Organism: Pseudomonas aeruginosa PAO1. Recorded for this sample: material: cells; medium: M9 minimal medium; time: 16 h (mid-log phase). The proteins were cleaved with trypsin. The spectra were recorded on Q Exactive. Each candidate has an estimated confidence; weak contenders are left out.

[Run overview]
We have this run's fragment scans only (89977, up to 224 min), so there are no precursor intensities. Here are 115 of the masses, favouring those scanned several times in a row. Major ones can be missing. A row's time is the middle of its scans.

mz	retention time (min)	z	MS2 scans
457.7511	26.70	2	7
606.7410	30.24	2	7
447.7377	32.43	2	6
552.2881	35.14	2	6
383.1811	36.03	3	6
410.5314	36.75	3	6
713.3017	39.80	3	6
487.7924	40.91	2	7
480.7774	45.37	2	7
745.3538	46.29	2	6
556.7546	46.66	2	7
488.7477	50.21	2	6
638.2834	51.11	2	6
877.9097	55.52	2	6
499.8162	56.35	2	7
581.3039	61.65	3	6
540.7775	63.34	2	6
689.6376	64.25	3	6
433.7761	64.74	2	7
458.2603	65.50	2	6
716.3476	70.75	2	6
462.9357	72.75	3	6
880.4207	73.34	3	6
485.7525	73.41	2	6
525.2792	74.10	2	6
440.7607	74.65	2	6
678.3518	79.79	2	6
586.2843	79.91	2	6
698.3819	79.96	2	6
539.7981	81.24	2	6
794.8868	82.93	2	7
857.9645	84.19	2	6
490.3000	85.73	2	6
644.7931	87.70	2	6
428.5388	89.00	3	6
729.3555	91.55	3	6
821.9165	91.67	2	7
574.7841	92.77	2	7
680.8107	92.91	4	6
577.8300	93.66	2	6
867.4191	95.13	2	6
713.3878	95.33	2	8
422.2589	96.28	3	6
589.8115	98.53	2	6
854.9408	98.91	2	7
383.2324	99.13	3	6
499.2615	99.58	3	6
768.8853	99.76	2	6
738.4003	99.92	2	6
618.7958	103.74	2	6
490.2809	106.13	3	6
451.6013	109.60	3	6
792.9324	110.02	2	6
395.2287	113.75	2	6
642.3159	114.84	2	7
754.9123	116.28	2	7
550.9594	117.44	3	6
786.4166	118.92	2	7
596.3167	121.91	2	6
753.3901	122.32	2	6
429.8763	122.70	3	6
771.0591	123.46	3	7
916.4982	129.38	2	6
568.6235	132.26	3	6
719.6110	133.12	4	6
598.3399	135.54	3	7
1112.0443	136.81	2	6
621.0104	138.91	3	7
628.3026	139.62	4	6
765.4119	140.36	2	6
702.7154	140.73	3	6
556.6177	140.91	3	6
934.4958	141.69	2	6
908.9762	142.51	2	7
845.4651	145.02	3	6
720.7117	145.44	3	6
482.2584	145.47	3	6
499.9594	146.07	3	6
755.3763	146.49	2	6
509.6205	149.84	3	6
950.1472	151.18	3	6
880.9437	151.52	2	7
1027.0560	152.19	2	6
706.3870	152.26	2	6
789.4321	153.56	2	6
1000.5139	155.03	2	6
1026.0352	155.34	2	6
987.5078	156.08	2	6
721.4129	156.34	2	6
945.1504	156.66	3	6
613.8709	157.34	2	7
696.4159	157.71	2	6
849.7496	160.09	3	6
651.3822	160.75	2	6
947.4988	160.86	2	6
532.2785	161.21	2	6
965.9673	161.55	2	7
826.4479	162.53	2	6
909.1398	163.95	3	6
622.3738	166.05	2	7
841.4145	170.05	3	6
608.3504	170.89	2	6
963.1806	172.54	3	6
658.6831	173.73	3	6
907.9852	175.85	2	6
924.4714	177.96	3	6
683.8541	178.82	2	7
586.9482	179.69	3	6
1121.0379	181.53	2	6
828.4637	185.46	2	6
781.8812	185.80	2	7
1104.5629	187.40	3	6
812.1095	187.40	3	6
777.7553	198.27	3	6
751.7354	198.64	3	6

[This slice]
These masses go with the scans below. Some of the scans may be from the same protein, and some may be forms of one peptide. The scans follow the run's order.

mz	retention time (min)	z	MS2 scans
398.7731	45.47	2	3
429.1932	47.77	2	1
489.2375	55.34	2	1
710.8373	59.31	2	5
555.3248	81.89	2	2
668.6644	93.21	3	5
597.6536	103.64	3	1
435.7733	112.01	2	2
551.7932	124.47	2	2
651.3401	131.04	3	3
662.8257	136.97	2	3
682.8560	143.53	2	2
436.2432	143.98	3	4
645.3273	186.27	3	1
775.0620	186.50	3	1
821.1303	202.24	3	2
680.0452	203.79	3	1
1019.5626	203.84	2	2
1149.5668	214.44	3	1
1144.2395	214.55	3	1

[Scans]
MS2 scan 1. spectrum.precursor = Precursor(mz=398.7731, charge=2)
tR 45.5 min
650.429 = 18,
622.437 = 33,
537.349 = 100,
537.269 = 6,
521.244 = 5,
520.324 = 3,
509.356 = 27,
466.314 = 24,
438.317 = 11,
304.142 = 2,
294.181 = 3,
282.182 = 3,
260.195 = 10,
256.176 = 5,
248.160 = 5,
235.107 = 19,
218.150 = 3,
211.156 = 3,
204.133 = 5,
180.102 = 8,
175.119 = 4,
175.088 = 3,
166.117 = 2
Matches:
#1 RVPLAIK, very likely, 95%
Protein: Dihydroorotate dehydrogenase (quinone) (pyrD, Q9HZF8)
Assigned peaks:
mz,ion
260.195,y2
256.176,b2
466.314,b4
537.349,b5
650.429,b6
520.324,b5-NH3
438.317,a4
509.356,a5
622.437,a6
282.182,PLA internal

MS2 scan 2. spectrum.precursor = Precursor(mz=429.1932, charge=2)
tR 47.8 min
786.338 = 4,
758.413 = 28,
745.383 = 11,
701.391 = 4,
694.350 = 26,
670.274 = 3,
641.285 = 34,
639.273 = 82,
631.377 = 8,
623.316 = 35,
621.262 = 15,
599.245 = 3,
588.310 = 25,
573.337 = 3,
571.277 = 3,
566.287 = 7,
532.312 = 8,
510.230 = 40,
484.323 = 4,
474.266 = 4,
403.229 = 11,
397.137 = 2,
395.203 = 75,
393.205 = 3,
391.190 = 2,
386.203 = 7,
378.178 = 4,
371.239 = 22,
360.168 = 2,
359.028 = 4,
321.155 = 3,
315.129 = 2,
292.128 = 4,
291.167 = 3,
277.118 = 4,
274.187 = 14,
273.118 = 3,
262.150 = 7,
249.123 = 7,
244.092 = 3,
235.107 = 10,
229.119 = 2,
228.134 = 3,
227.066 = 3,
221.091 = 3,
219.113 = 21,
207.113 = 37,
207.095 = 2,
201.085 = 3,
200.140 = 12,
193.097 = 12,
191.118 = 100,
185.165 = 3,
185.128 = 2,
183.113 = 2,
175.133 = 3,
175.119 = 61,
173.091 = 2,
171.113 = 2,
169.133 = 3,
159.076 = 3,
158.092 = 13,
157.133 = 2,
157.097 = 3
Matches:
#1 AFEDGYR, near certain, 99%
Protein: 3-isopropylmalate dehydratase small subunit (leuD, Q9HZA4)
Assigned peaks:
mz,ion
175.119,y1
395.203,y3
510.230,y4
639.273,y5
786.338,y6
219.113,b2
158.092,y1-NH3
321.155,y2-NH3
378.178,y3-NH3
621.262,y5-H2O
191.118,a2
193.097,GY-CO internal
221.091,GY internal
249.123,FE-CO internal
277.118,FE internal

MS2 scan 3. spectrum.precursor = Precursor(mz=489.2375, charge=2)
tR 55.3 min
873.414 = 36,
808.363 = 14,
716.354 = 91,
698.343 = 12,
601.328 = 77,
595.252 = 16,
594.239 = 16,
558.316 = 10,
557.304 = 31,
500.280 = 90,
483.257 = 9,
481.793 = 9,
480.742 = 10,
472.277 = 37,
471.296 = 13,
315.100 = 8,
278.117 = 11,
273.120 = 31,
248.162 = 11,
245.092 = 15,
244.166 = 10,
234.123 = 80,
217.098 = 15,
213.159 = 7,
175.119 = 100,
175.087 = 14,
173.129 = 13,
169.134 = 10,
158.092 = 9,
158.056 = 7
Matches:
#1 NFDTPVER, near certain, 99%
Protein: Dihydroorotate dehydrogenase (quinone) (pyrD, Q9HZF8)
Assigned peaks:
mz,ion
175.119,y1
500.280,y4
601.328,y5
716.354,y6
158.092,y1-NH3
483.257,y4-NH3
698.343,y6-H2O
245.092,b2-NH3
234.123,a2

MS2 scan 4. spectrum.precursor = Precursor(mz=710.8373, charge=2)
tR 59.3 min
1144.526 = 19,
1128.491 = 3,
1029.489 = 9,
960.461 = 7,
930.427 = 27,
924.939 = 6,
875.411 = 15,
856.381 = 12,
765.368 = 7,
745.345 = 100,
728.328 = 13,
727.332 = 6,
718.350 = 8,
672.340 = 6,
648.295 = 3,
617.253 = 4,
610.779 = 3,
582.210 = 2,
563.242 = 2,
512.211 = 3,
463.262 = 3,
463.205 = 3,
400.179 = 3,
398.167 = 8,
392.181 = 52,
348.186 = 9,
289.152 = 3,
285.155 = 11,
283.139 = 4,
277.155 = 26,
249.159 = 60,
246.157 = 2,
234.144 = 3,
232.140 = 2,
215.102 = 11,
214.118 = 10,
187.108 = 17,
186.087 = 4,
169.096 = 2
Matches:
#1 YLDVGQPGQDNSK, near certain, 99%
Protein: 3-isopropylmalate dehydratase small subunit (leuD, Q9HZA4)
Assigned peaks:
mz,ion
234.144,y2
348.186,y3
648.295,y6
745.345,y7
930.427,y9
1029.489,y10
1144.526,y11
277.155,b2
392.181,b3
727.332,y7-H2O
728.328,y7-NH3
856.381,y8-NH3
249.159,a2
186.087,GQ internal
187.108,DV-CO internal
215.102,DV internal
283.139,GQP internal
285.155,VGQ internal
398.167,PGQD internal
400.179,DVGQ internal
512.211,PGQDN internal

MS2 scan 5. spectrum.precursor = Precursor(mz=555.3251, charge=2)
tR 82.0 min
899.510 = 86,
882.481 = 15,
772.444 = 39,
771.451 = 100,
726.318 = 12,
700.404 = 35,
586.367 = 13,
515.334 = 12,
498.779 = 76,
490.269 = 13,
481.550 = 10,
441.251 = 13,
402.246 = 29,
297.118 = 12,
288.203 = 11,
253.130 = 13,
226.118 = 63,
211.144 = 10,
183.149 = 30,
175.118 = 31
Matches:
#1 LPQANAIINR, near certain, 99%
Protein: Dihydroorotate dehydrogenase (quinone) (pyrD, Q9HZF8)
Assigned peaks:
mz,ion
175.118,y1
402.246,y3
515.334,y4
586.367,y5
700.404,y6
771.451,y7
899.510,y8
498.779,y9 2+
211.144,b2
882.481,y8-NH3
490.269,y9-NH3 2+
183.149,a2
226.118,PQ internal

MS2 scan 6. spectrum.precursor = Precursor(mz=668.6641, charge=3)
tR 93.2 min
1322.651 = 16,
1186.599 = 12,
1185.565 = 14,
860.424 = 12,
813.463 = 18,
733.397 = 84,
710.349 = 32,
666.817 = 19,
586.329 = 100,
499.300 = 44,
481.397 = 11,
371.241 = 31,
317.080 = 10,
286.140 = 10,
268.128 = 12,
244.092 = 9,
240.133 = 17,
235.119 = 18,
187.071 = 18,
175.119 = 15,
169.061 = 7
Matches:
#1 EGVEGLPHGDEAGGLSGAPVR, near certain, 99%
Protein: Dihydroorotate dehydrogenase (quinone) (pyrD, Q9HZF8)
Assigned peaks:
mz,ion
175.119,y1
371.241,y3
499.300,y5
586.329,y6
813.463,y9
1322.651,y14
710.349,y15 2+
187.071,b2
286.140,b3
169.061,b2-H2O
268.128,b3-H2O
235.119,PH internal

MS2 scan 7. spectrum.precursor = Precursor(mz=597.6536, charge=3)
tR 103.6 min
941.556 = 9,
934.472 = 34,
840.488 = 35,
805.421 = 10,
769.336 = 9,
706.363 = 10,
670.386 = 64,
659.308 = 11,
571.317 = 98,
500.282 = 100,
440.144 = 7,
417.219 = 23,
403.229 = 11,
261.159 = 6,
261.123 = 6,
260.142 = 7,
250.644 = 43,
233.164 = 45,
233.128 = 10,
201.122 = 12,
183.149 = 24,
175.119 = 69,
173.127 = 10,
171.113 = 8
Matches:
#1 MKPYTQTTGLVAPLDR, near certain, 99%
Protein: 3-isopropylmalate dehydratase small subunit (leuD, Q9HZA4)
Assigned peaks:
mz,ion
175.119,y1
403.229,y3
500.282,y4
250.644,y4 2+
571.317,y5
670.386,y6
840.488,y8
260.142,b2
171.113,GL internal
233.128,PY-CO internal
261.123,PY internal

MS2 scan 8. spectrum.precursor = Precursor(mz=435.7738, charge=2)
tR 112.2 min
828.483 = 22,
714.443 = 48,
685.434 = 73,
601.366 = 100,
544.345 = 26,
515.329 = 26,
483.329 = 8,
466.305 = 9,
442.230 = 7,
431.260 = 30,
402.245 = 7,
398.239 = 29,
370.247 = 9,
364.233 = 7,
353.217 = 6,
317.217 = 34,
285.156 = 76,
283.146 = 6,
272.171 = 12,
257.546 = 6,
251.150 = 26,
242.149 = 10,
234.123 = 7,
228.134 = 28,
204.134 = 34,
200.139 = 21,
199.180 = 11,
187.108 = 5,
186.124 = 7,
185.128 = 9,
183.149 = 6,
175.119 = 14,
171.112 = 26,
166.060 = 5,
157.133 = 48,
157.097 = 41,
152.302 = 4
Matches:
#1 GVLGINIGK, near certain, 99%
Protein: Dihydroorotate dehydrogenase (quinone) (pyrD, Q9HZF8)
Assigned peaks:
mz,ion
204.134,y2
317.217,y3
431.260,y4
544.345,y5
601.366,y6
714.443,y7
157.097,b2
186.124,y2-H2O
187.108,y2-NH3
285.156,GIN internal
398.239,LGIN internal

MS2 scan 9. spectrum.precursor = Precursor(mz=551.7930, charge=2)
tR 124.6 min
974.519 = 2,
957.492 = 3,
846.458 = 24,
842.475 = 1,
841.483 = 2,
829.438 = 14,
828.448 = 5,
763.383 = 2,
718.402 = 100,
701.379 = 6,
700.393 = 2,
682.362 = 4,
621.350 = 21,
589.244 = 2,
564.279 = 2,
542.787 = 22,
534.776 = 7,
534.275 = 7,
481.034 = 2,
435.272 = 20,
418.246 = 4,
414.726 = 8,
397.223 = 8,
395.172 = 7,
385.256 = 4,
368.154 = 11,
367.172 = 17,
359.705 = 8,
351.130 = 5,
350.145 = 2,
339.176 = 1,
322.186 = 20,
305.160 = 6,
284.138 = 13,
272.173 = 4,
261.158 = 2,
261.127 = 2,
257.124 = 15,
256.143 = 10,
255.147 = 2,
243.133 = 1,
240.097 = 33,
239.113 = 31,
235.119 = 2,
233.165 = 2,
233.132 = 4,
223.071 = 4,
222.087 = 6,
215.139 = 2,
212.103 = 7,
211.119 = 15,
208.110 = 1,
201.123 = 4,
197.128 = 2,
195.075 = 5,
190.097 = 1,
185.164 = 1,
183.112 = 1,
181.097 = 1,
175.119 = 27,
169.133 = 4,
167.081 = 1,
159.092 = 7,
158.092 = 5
Matches:
#1 QQQPWLFR, near certain, 99%
Protein: 3-isopropylmalate dehydratase small subunit (leuD, Q9HZA4)
Assigned peaks:
mz,ion
175.119,y1
322.186,y2
435.272,y3
621.350,y4
718.402,y5
359.705,y5 2+
846.458,y6
974.519,y7
257.124,b2
158.092,y1-NH3
305.160,y2-NH3
418.246,y3-NH3
701.379,y5-NH3
829.438,y6-NH3
957.492,y7-NH3
239.113,b2-H2O
240.097,b2-NH3
367.172,b3-H2O
368.154,b3-NH3
763.383,b6-H2O
542.787,precursor-H2O 2+
233.165,LF-CO internal
256.143,PW-CO internal
261.158,LF internal
284.138,PW internal
397.223,PWL internal
159.092,Imm-W

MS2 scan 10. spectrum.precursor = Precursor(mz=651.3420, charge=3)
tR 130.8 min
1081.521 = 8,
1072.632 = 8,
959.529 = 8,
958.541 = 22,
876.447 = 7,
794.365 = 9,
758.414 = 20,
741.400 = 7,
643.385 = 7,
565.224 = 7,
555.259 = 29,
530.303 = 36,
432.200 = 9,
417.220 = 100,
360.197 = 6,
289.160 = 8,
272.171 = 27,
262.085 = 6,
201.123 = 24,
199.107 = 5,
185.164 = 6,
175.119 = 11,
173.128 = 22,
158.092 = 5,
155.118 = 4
Matches:
#1 LSPETSHELSIDLIGAGGR, near certain, 99%
Protein: Dihydroorotate dehydrogenase (quinone) (pyrD, Q9HZF8)
Assigned peaks:
mz,ion
175.119,y1
289.160,y3
360.197,y4
417.220,y5
530.303,y6
643.385,y7
758.414,y8
876.447,y17 2+
201.123,b2
1081.521,b10
158.092,y1-NH3
432.200,b8-H2O 2+
173.128,a2

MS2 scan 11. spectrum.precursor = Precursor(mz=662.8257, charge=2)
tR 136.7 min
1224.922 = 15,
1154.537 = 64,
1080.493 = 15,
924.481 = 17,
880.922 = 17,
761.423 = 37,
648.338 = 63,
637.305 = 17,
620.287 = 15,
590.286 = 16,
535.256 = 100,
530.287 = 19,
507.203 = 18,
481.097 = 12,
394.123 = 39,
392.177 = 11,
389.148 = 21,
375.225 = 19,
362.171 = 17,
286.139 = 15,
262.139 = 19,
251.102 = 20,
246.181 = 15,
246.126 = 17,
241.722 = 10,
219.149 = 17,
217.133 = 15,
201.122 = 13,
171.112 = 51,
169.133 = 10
Matches:
#1 AVDDYLIC[Carbamidomethyl]LDK, near certain, 99%
Protein: Dihydroorotate dehydrogenase (quinone) (pyrD, Q9HZF8)
Assigned peaks:
mz,ion
262.139,y2
375.225,y3
535.256,y4
648.338,y5
761.423,y6
924.481,y7
1154.537,y9
171.112,b2
286.139,b3
389.148,C[Carbamidomethyl]LD internal
394.123,DDY internal

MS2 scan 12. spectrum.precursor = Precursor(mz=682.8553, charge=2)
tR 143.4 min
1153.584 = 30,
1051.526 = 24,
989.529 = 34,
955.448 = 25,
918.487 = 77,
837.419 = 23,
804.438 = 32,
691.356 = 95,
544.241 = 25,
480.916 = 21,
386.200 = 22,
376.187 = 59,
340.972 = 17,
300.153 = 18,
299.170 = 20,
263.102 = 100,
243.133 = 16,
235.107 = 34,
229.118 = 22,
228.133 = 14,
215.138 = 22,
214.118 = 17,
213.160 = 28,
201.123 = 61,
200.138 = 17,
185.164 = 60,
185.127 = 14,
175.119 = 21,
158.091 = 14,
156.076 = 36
Matches:
#1 FDLANLSSLQEK, very likely, 90%
Protein: AI-2E family transporter (PA2651, Q9I0I7)
Assigned peaks:
mz,ion
691.356,y6
804.438,y7
918.487,y8
989.529,y9
263.102,b2
376.187,b3
386.200,y3-H2O
544.241,b5-NH3
235.107,a2
185.127,LA internal
200.138,NL-CO internal
201.123,LS internal
228.133,NL internal
229.118,DL internal
299.170,LAN internal
300.153,DLA internal

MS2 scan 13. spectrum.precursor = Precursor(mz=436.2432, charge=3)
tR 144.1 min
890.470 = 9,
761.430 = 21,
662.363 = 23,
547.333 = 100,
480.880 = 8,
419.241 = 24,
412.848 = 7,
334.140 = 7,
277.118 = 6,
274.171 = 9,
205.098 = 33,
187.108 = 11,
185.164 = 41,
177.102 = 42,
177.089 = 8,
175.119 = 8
Matches:
#1 VLGFEVDPFRK, very likely, 90%
Protein: 3-isopropylmalate dehydratase small subunit (leuD, Q9HZA4)
Assigned peaks:
mz,ion
547.333,y4
274.171,y4 2+
662.363,y5
761.430,y6
890.470,y7
185.164,a2
177.102,GF-CO internal
205.098,GF internal
277.118,FE internal
334.140,GFE internal

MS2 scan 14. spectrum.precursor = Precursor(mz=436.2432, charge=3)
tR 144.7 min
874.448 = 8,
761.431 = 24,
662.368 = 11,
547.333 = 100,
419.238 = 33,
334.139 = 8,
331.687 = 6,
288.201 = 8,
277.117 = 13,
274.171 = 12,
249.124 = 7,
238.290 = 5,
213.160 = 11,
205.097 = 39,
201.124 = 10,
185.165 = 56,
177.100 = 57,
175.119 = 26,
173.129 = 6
Same precursor as scan 13. Shared peaks include scan 13's y4, y4 2+, y5 and y6.
Matches:
#1 VLGFEVDPFRK, very likely, 90%
Protein: 3-isopropylmalate dehydratase small subunit (leuD, Q9HZA4)
Assigned peaks:
mz,ion
547.333,y4
274.171,y4 2+
662.368,y5
331.687,y5 2+
761.431,y6
213.160,b2
185.165,a2
177.100,GF-CO internal
205.097,GF internal
249.124,FE-CO internal
277.117,FE internal
334.139,GFE internal

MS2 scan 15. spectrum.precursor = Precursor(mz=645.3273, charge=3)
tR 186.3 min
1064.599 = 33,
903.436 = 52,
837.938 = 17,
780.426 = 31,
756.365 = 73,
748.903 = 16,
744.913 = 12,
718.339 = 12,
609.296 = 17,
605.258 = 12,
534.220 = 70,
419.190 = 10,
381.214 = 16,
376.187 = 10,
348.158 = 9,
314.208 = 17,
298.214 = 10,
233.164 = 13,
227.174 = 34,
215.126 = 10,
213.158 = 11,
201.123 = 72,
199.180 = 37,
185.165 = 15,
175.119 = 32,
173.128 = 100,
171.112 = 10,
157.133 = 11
Matches:
#1 TVIAPSYADIFFNNSFK, very likely, 90%
Protein: 3-isopropylmalate dehydratase small subunit (leuD, Q9HZA4)
Assigned peaks:
mz,ion
381.214,y3
609.296,y5
756.365,y6
903.436,y7
201.123,b2
314.208,b3
718.339,y12-NH3 2+
173.128,a2
185.165,VI-CO internal
213.158,VI internal
376.187,DIF internal
419.190,APSY internal
534.220,PSYAD internal

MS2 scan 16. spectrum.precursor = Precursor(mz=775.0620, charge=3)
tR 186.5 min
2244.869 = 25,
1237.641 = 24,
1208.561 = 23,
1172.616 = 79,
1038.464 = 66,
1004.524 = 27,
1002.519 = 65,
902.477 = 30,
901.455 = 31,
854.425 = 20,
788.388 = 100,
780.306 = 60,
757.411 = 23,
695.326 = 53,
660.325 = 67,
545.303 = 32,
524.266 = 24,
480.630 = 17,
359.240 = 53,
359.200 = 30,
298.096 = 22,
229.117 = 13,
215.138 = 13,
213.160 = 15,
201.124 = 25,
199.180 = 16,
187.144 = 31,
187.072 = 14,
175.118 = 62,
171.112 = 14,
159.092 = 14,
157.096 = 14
Matches:
#1 HC[Carbamidomethyl]LLNGLDDIGLTLQDADAIR, near certain, 99%
Protein: 3-isopropylmalate dehydratase small subunit (leuD, Q9HZA4)
Assigned peaks:
mz,ion
175.118,y1
359.240,y3
545.303,y5
660.325,y6
788.388,y7
1002.519,y9
1172.616,y11
298.096,b2
524.266,b4
695.326,b6
1038.464,b9
1208.561,b11
171.112,GL internal
187.072,DA internal
187.144,LT-CO internal
201.124,LD-CO internal
215.138,LT internal
229.117,LD internal

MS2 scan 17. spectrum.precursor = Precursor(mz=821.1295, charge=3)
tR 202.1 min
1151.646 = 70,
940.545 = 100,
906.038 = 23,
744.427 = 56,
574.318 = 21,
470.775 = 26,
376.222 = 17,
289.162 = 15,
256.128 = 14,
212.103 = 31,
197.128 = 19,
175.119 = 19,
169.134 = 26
Matches:
#1 PASLPVSVLGLEFPNPVGLAAGLDK, toss-up, 60%
Protein: Dihydroorotate dehydrogenase (quinone) (pyrD, Q9HZF8), if the peptide is right
Assigned peaks:
mz,ion
574.318,y6
744.427,y8
940.545,y10
470.775,y10 2+
1151.646,y12
256.128,b3
169.134,PV-CO internal
197.128,PV internal
212.103,PN internal

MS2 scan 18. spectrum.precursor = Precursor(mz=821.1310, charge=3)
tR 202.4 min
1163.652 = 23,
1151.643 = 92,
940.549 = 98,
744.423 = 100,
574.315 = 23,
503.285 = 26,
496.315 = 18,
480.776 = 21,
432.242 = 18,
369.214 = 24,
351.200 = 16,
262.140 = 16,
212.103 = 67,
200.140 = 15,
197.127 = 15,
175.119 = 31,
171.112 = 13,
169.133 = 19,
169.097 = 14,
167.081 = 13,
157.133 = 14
Matches:
#1 PASLPVSVLGLEFPNPVGLAAGLDK, very likely, 90%
Protein: Dihydroorotate dehydrogenase (quinone) (pyrD, Q9HZF8)
Assigned peaks:
mz,ion
262.140,y2
432.242,y4
503.285,y5
574.315,y6
744.423,y8
940.549,y10
1151.643,y12
169.097,b2
369.214,b4
1163.652,b12
351.200,b4-H2O
169.133,PV-CO internal
171.112,LG internal
197.127,PV internal
212.103,PN internal
496.315,PVSVL internal

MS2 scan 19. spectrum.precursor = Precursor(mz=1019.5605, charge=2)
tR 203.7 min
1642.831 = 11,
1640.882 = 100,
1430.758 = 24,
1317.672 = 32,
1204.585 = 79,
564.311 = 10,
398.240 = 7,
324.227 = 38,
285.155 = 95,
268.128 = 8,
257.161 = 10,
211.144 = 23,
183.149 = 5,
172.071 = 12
Matches:
#1 NGLLPIILPEAEVDELFR, very likely, 90%
Protein: 3-isopropylmalate dehydratase small subunit (leuD, Q9HZA4)
Assigned peaks:
mz,ion
564.311,y4
1204.585,y10
1317.672,y11
1430.758,y12
1640.882,y14
172.071,b2
285.155,b3
398.240,b4
268.128,b3-NH3
257.161,a3
183.149,LP-CO internal
211.144,LP internal
324.227,LLP internal

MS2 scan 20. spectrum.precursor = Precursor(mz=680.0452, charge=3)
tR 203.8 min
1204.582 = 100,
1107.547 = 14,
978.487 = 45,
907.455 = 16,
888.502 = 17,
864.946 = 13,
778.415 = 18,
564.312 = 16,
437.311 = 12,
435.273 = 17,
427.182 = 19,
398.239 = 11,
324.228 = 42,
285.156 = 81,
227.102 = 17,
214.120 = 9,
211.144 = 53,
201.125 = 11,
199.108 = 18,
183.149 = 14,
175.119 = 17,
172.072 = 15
Same neutral mass as scan 19, at another charge and at about the same time. Shared peaks include that scan's b2, b3, b4, y4 and y10.
Matches:
#1 NGLLPIILPEAEVDELFR, near certain, 99%
Protein: 3-isopropylmalate dehydratase small subunit (leuD, Q9HZA4)
Assigned peaks:
mz,ion
175.119,y1
435.273,y3
564.312,y4
778.415,y6
907.455,y7
978.487,y8
1107.547,y9
1204.582,y10
172.072,b2
285.156,b3
398.239,b4
183.149,LP-CO internal
199.108,PE-CO internal
211.144,LP internal
227.102,PE internal
324.228,LLP internal
427.182,PEAE internal
437.311,LLPI internal

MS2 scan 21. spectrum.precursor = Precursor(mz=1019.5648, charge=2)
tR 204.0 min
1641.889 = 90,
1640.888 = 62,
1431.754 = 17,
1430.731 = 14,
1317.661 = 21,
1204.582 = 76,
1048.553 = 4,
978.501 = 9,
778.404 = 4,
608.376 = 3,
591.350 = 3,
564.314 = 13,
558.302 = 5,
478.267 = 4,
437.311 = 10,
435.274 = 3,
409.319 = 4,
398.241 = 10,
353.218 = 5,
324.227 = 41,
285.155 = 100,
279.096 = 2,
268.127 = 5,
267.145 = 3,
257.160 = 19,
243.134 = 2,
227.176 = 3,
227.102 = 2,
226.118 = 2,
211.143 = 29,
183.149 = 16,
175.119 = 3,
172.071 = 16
The same neutral mass as scan 20, at another charge and at about the same time. The peaks in common include scan 20's b3, b4, y1, y3, y4, y6, y8 and y10.
Matches:
#1 NGLLPIILPEAEVDELFR, near certain, 99%
Protein: 3-isopropylmalate dehydratase small subunit (leuD, Q9HZA4)
Assigned peaks:
mz,ion
175.119,y1
435.274,y3
564.314,y4
778.404,y6
978.501,y8
1204.582,y10
1317.661,y11
1430.731,y12
1640.888,y14
172.071,b2
285.155,b3
398.241,b4
608.376,b6
267.145,b3-H2O
268.127,b3-NH3
478.267,b5-NH3
591.350,b6-NH3
257.160,a3
183.149,LP-CO internal
211.143,LP internal
227.102,PE internal
227.176,LL internal
243.134,EL internal
324.227,LLP internal
437.311,LLPI internal
1641.889,y14 isotope

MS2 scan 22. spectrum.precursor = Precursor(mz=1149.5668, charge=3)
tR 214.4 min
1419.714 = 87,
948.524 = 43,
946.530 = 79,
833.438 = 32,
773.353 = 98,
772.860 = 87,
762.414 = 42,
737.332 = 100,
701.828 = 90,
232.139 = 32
Matches:
#1 IAPDM[Oxidation]TDEETALVAAALVEAGMDAVIATNTTLGR, toss-up, 60%
Protein: Dihydroorotate dehydrogenase (quinone) (pyrD, Q9HZF8), if the peptide is right
Assigned peaks:
mz,ion
232.139,y2
762.414,y7
833.438,y8
946.530,y9
1419.714,y14

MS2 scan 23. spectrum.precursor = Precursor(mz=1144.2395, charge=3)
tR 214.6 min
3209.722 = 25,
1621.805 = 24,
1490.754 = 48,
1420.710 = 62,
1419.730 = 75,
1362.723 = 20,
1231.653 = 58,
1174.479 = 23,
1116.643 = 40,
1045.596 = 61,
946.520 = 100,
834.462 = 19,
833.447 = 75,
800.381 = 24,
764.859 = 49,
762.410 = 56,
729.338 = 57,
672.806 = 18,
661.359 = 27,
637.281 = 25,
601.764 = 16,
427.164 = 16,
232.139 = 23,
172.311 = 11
Matches:
#1 IAPDMTDEETALVAAALVEAGMDAVIATNTTLGR, very likely, 90%
Protein: Dihydroorotate dehydrogenase (quinone) (pyrD, Q9HZF8)
Assigned peaks:
mz,ion
232.139,y2
661.359,y6
762.410,y7
833.447,y8
946.520,y9
1045.596,y10
1116.643,y11
1231.653,y12
1362.723,y13
1419.730,y14
1490.754,y15
1174.479,b11

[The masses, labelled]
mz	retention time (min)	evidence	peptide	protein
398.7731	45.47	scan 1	RVPLAIK	pyrD
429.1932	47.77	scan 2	AFEDGYR	leuD
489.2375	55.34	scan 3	NFDTPVER	pyrD
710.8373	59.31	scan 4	YLDVGQPGQDNSK	leuD
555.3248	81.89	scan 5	LPQANAIINR	pyrD
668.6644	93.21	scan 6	EGVEGLPHGDEAGGLSGAPVR	pyrD
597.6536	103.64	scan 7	MKPYTQTTGLVAPLDR	leuD
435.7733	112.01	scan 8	GVLGINIGK	pyrD
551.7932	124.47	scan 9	QQQPWLFR	leuD
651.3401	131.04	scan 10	LSPETSHELSIDLIGAGGR	pyrD
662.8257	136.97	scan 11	AVDDYLIC[Carbamidomethyl]LDK	pyrD
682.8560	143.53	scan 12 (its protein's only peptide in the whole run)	FDLANLSSLQEK	AI-2E family transporter (Q9I0I7) (rests on one peptide)
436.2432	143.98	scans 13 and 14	VLGFEVDPFRK	leuD
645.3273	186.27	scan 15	TVIAPSYADIFFNNSFK	leuD
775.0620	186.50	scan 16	HC[Carbamidomethyl]LLNGLDDIGLTLQDADAIR	leuD
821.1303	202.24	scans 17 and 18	PASLPVSVLGLEFPNPVGLAAGLDK	pyrD
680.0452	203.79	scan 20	NGLLPIILPEAEVDELFR	leuD
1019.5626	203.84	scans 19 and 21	NGLLPIILPEAEVDELFR	leuD
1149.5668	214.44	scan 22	IAPDM[Oxidation]TDEETALVAAALVEAGMDAVIATNTTLGR (uncertain)	pyrD, if the peptide is right
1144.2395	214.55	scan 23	IAPDMTDEETALVAAALVEAGMDAVIATNTTLGR	pyrD

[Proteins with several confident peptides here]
- Scans 1, 3, 5, 6, 8, 10, 11, 18 and 23: 9 peptides of Dihydroorotate dehydrogenase (quinone) (pyrD, Q9HZF8). These scans cover residues 12-30, 41-65, 102-111, 133-160 and 210-271 of its 342 residues. Scans 17 and 22 may belong here too.
- Scans 2, 4, 7, 9, 13, 14, 15, 16, 19, 20 and 21: 8 peptides of 3-isopropylmalate dehydratase small subunit (leuD, Q9HZA4). These scans cover residues 1-16, 48-60, 106-140 and 166-212 of its 212 residues.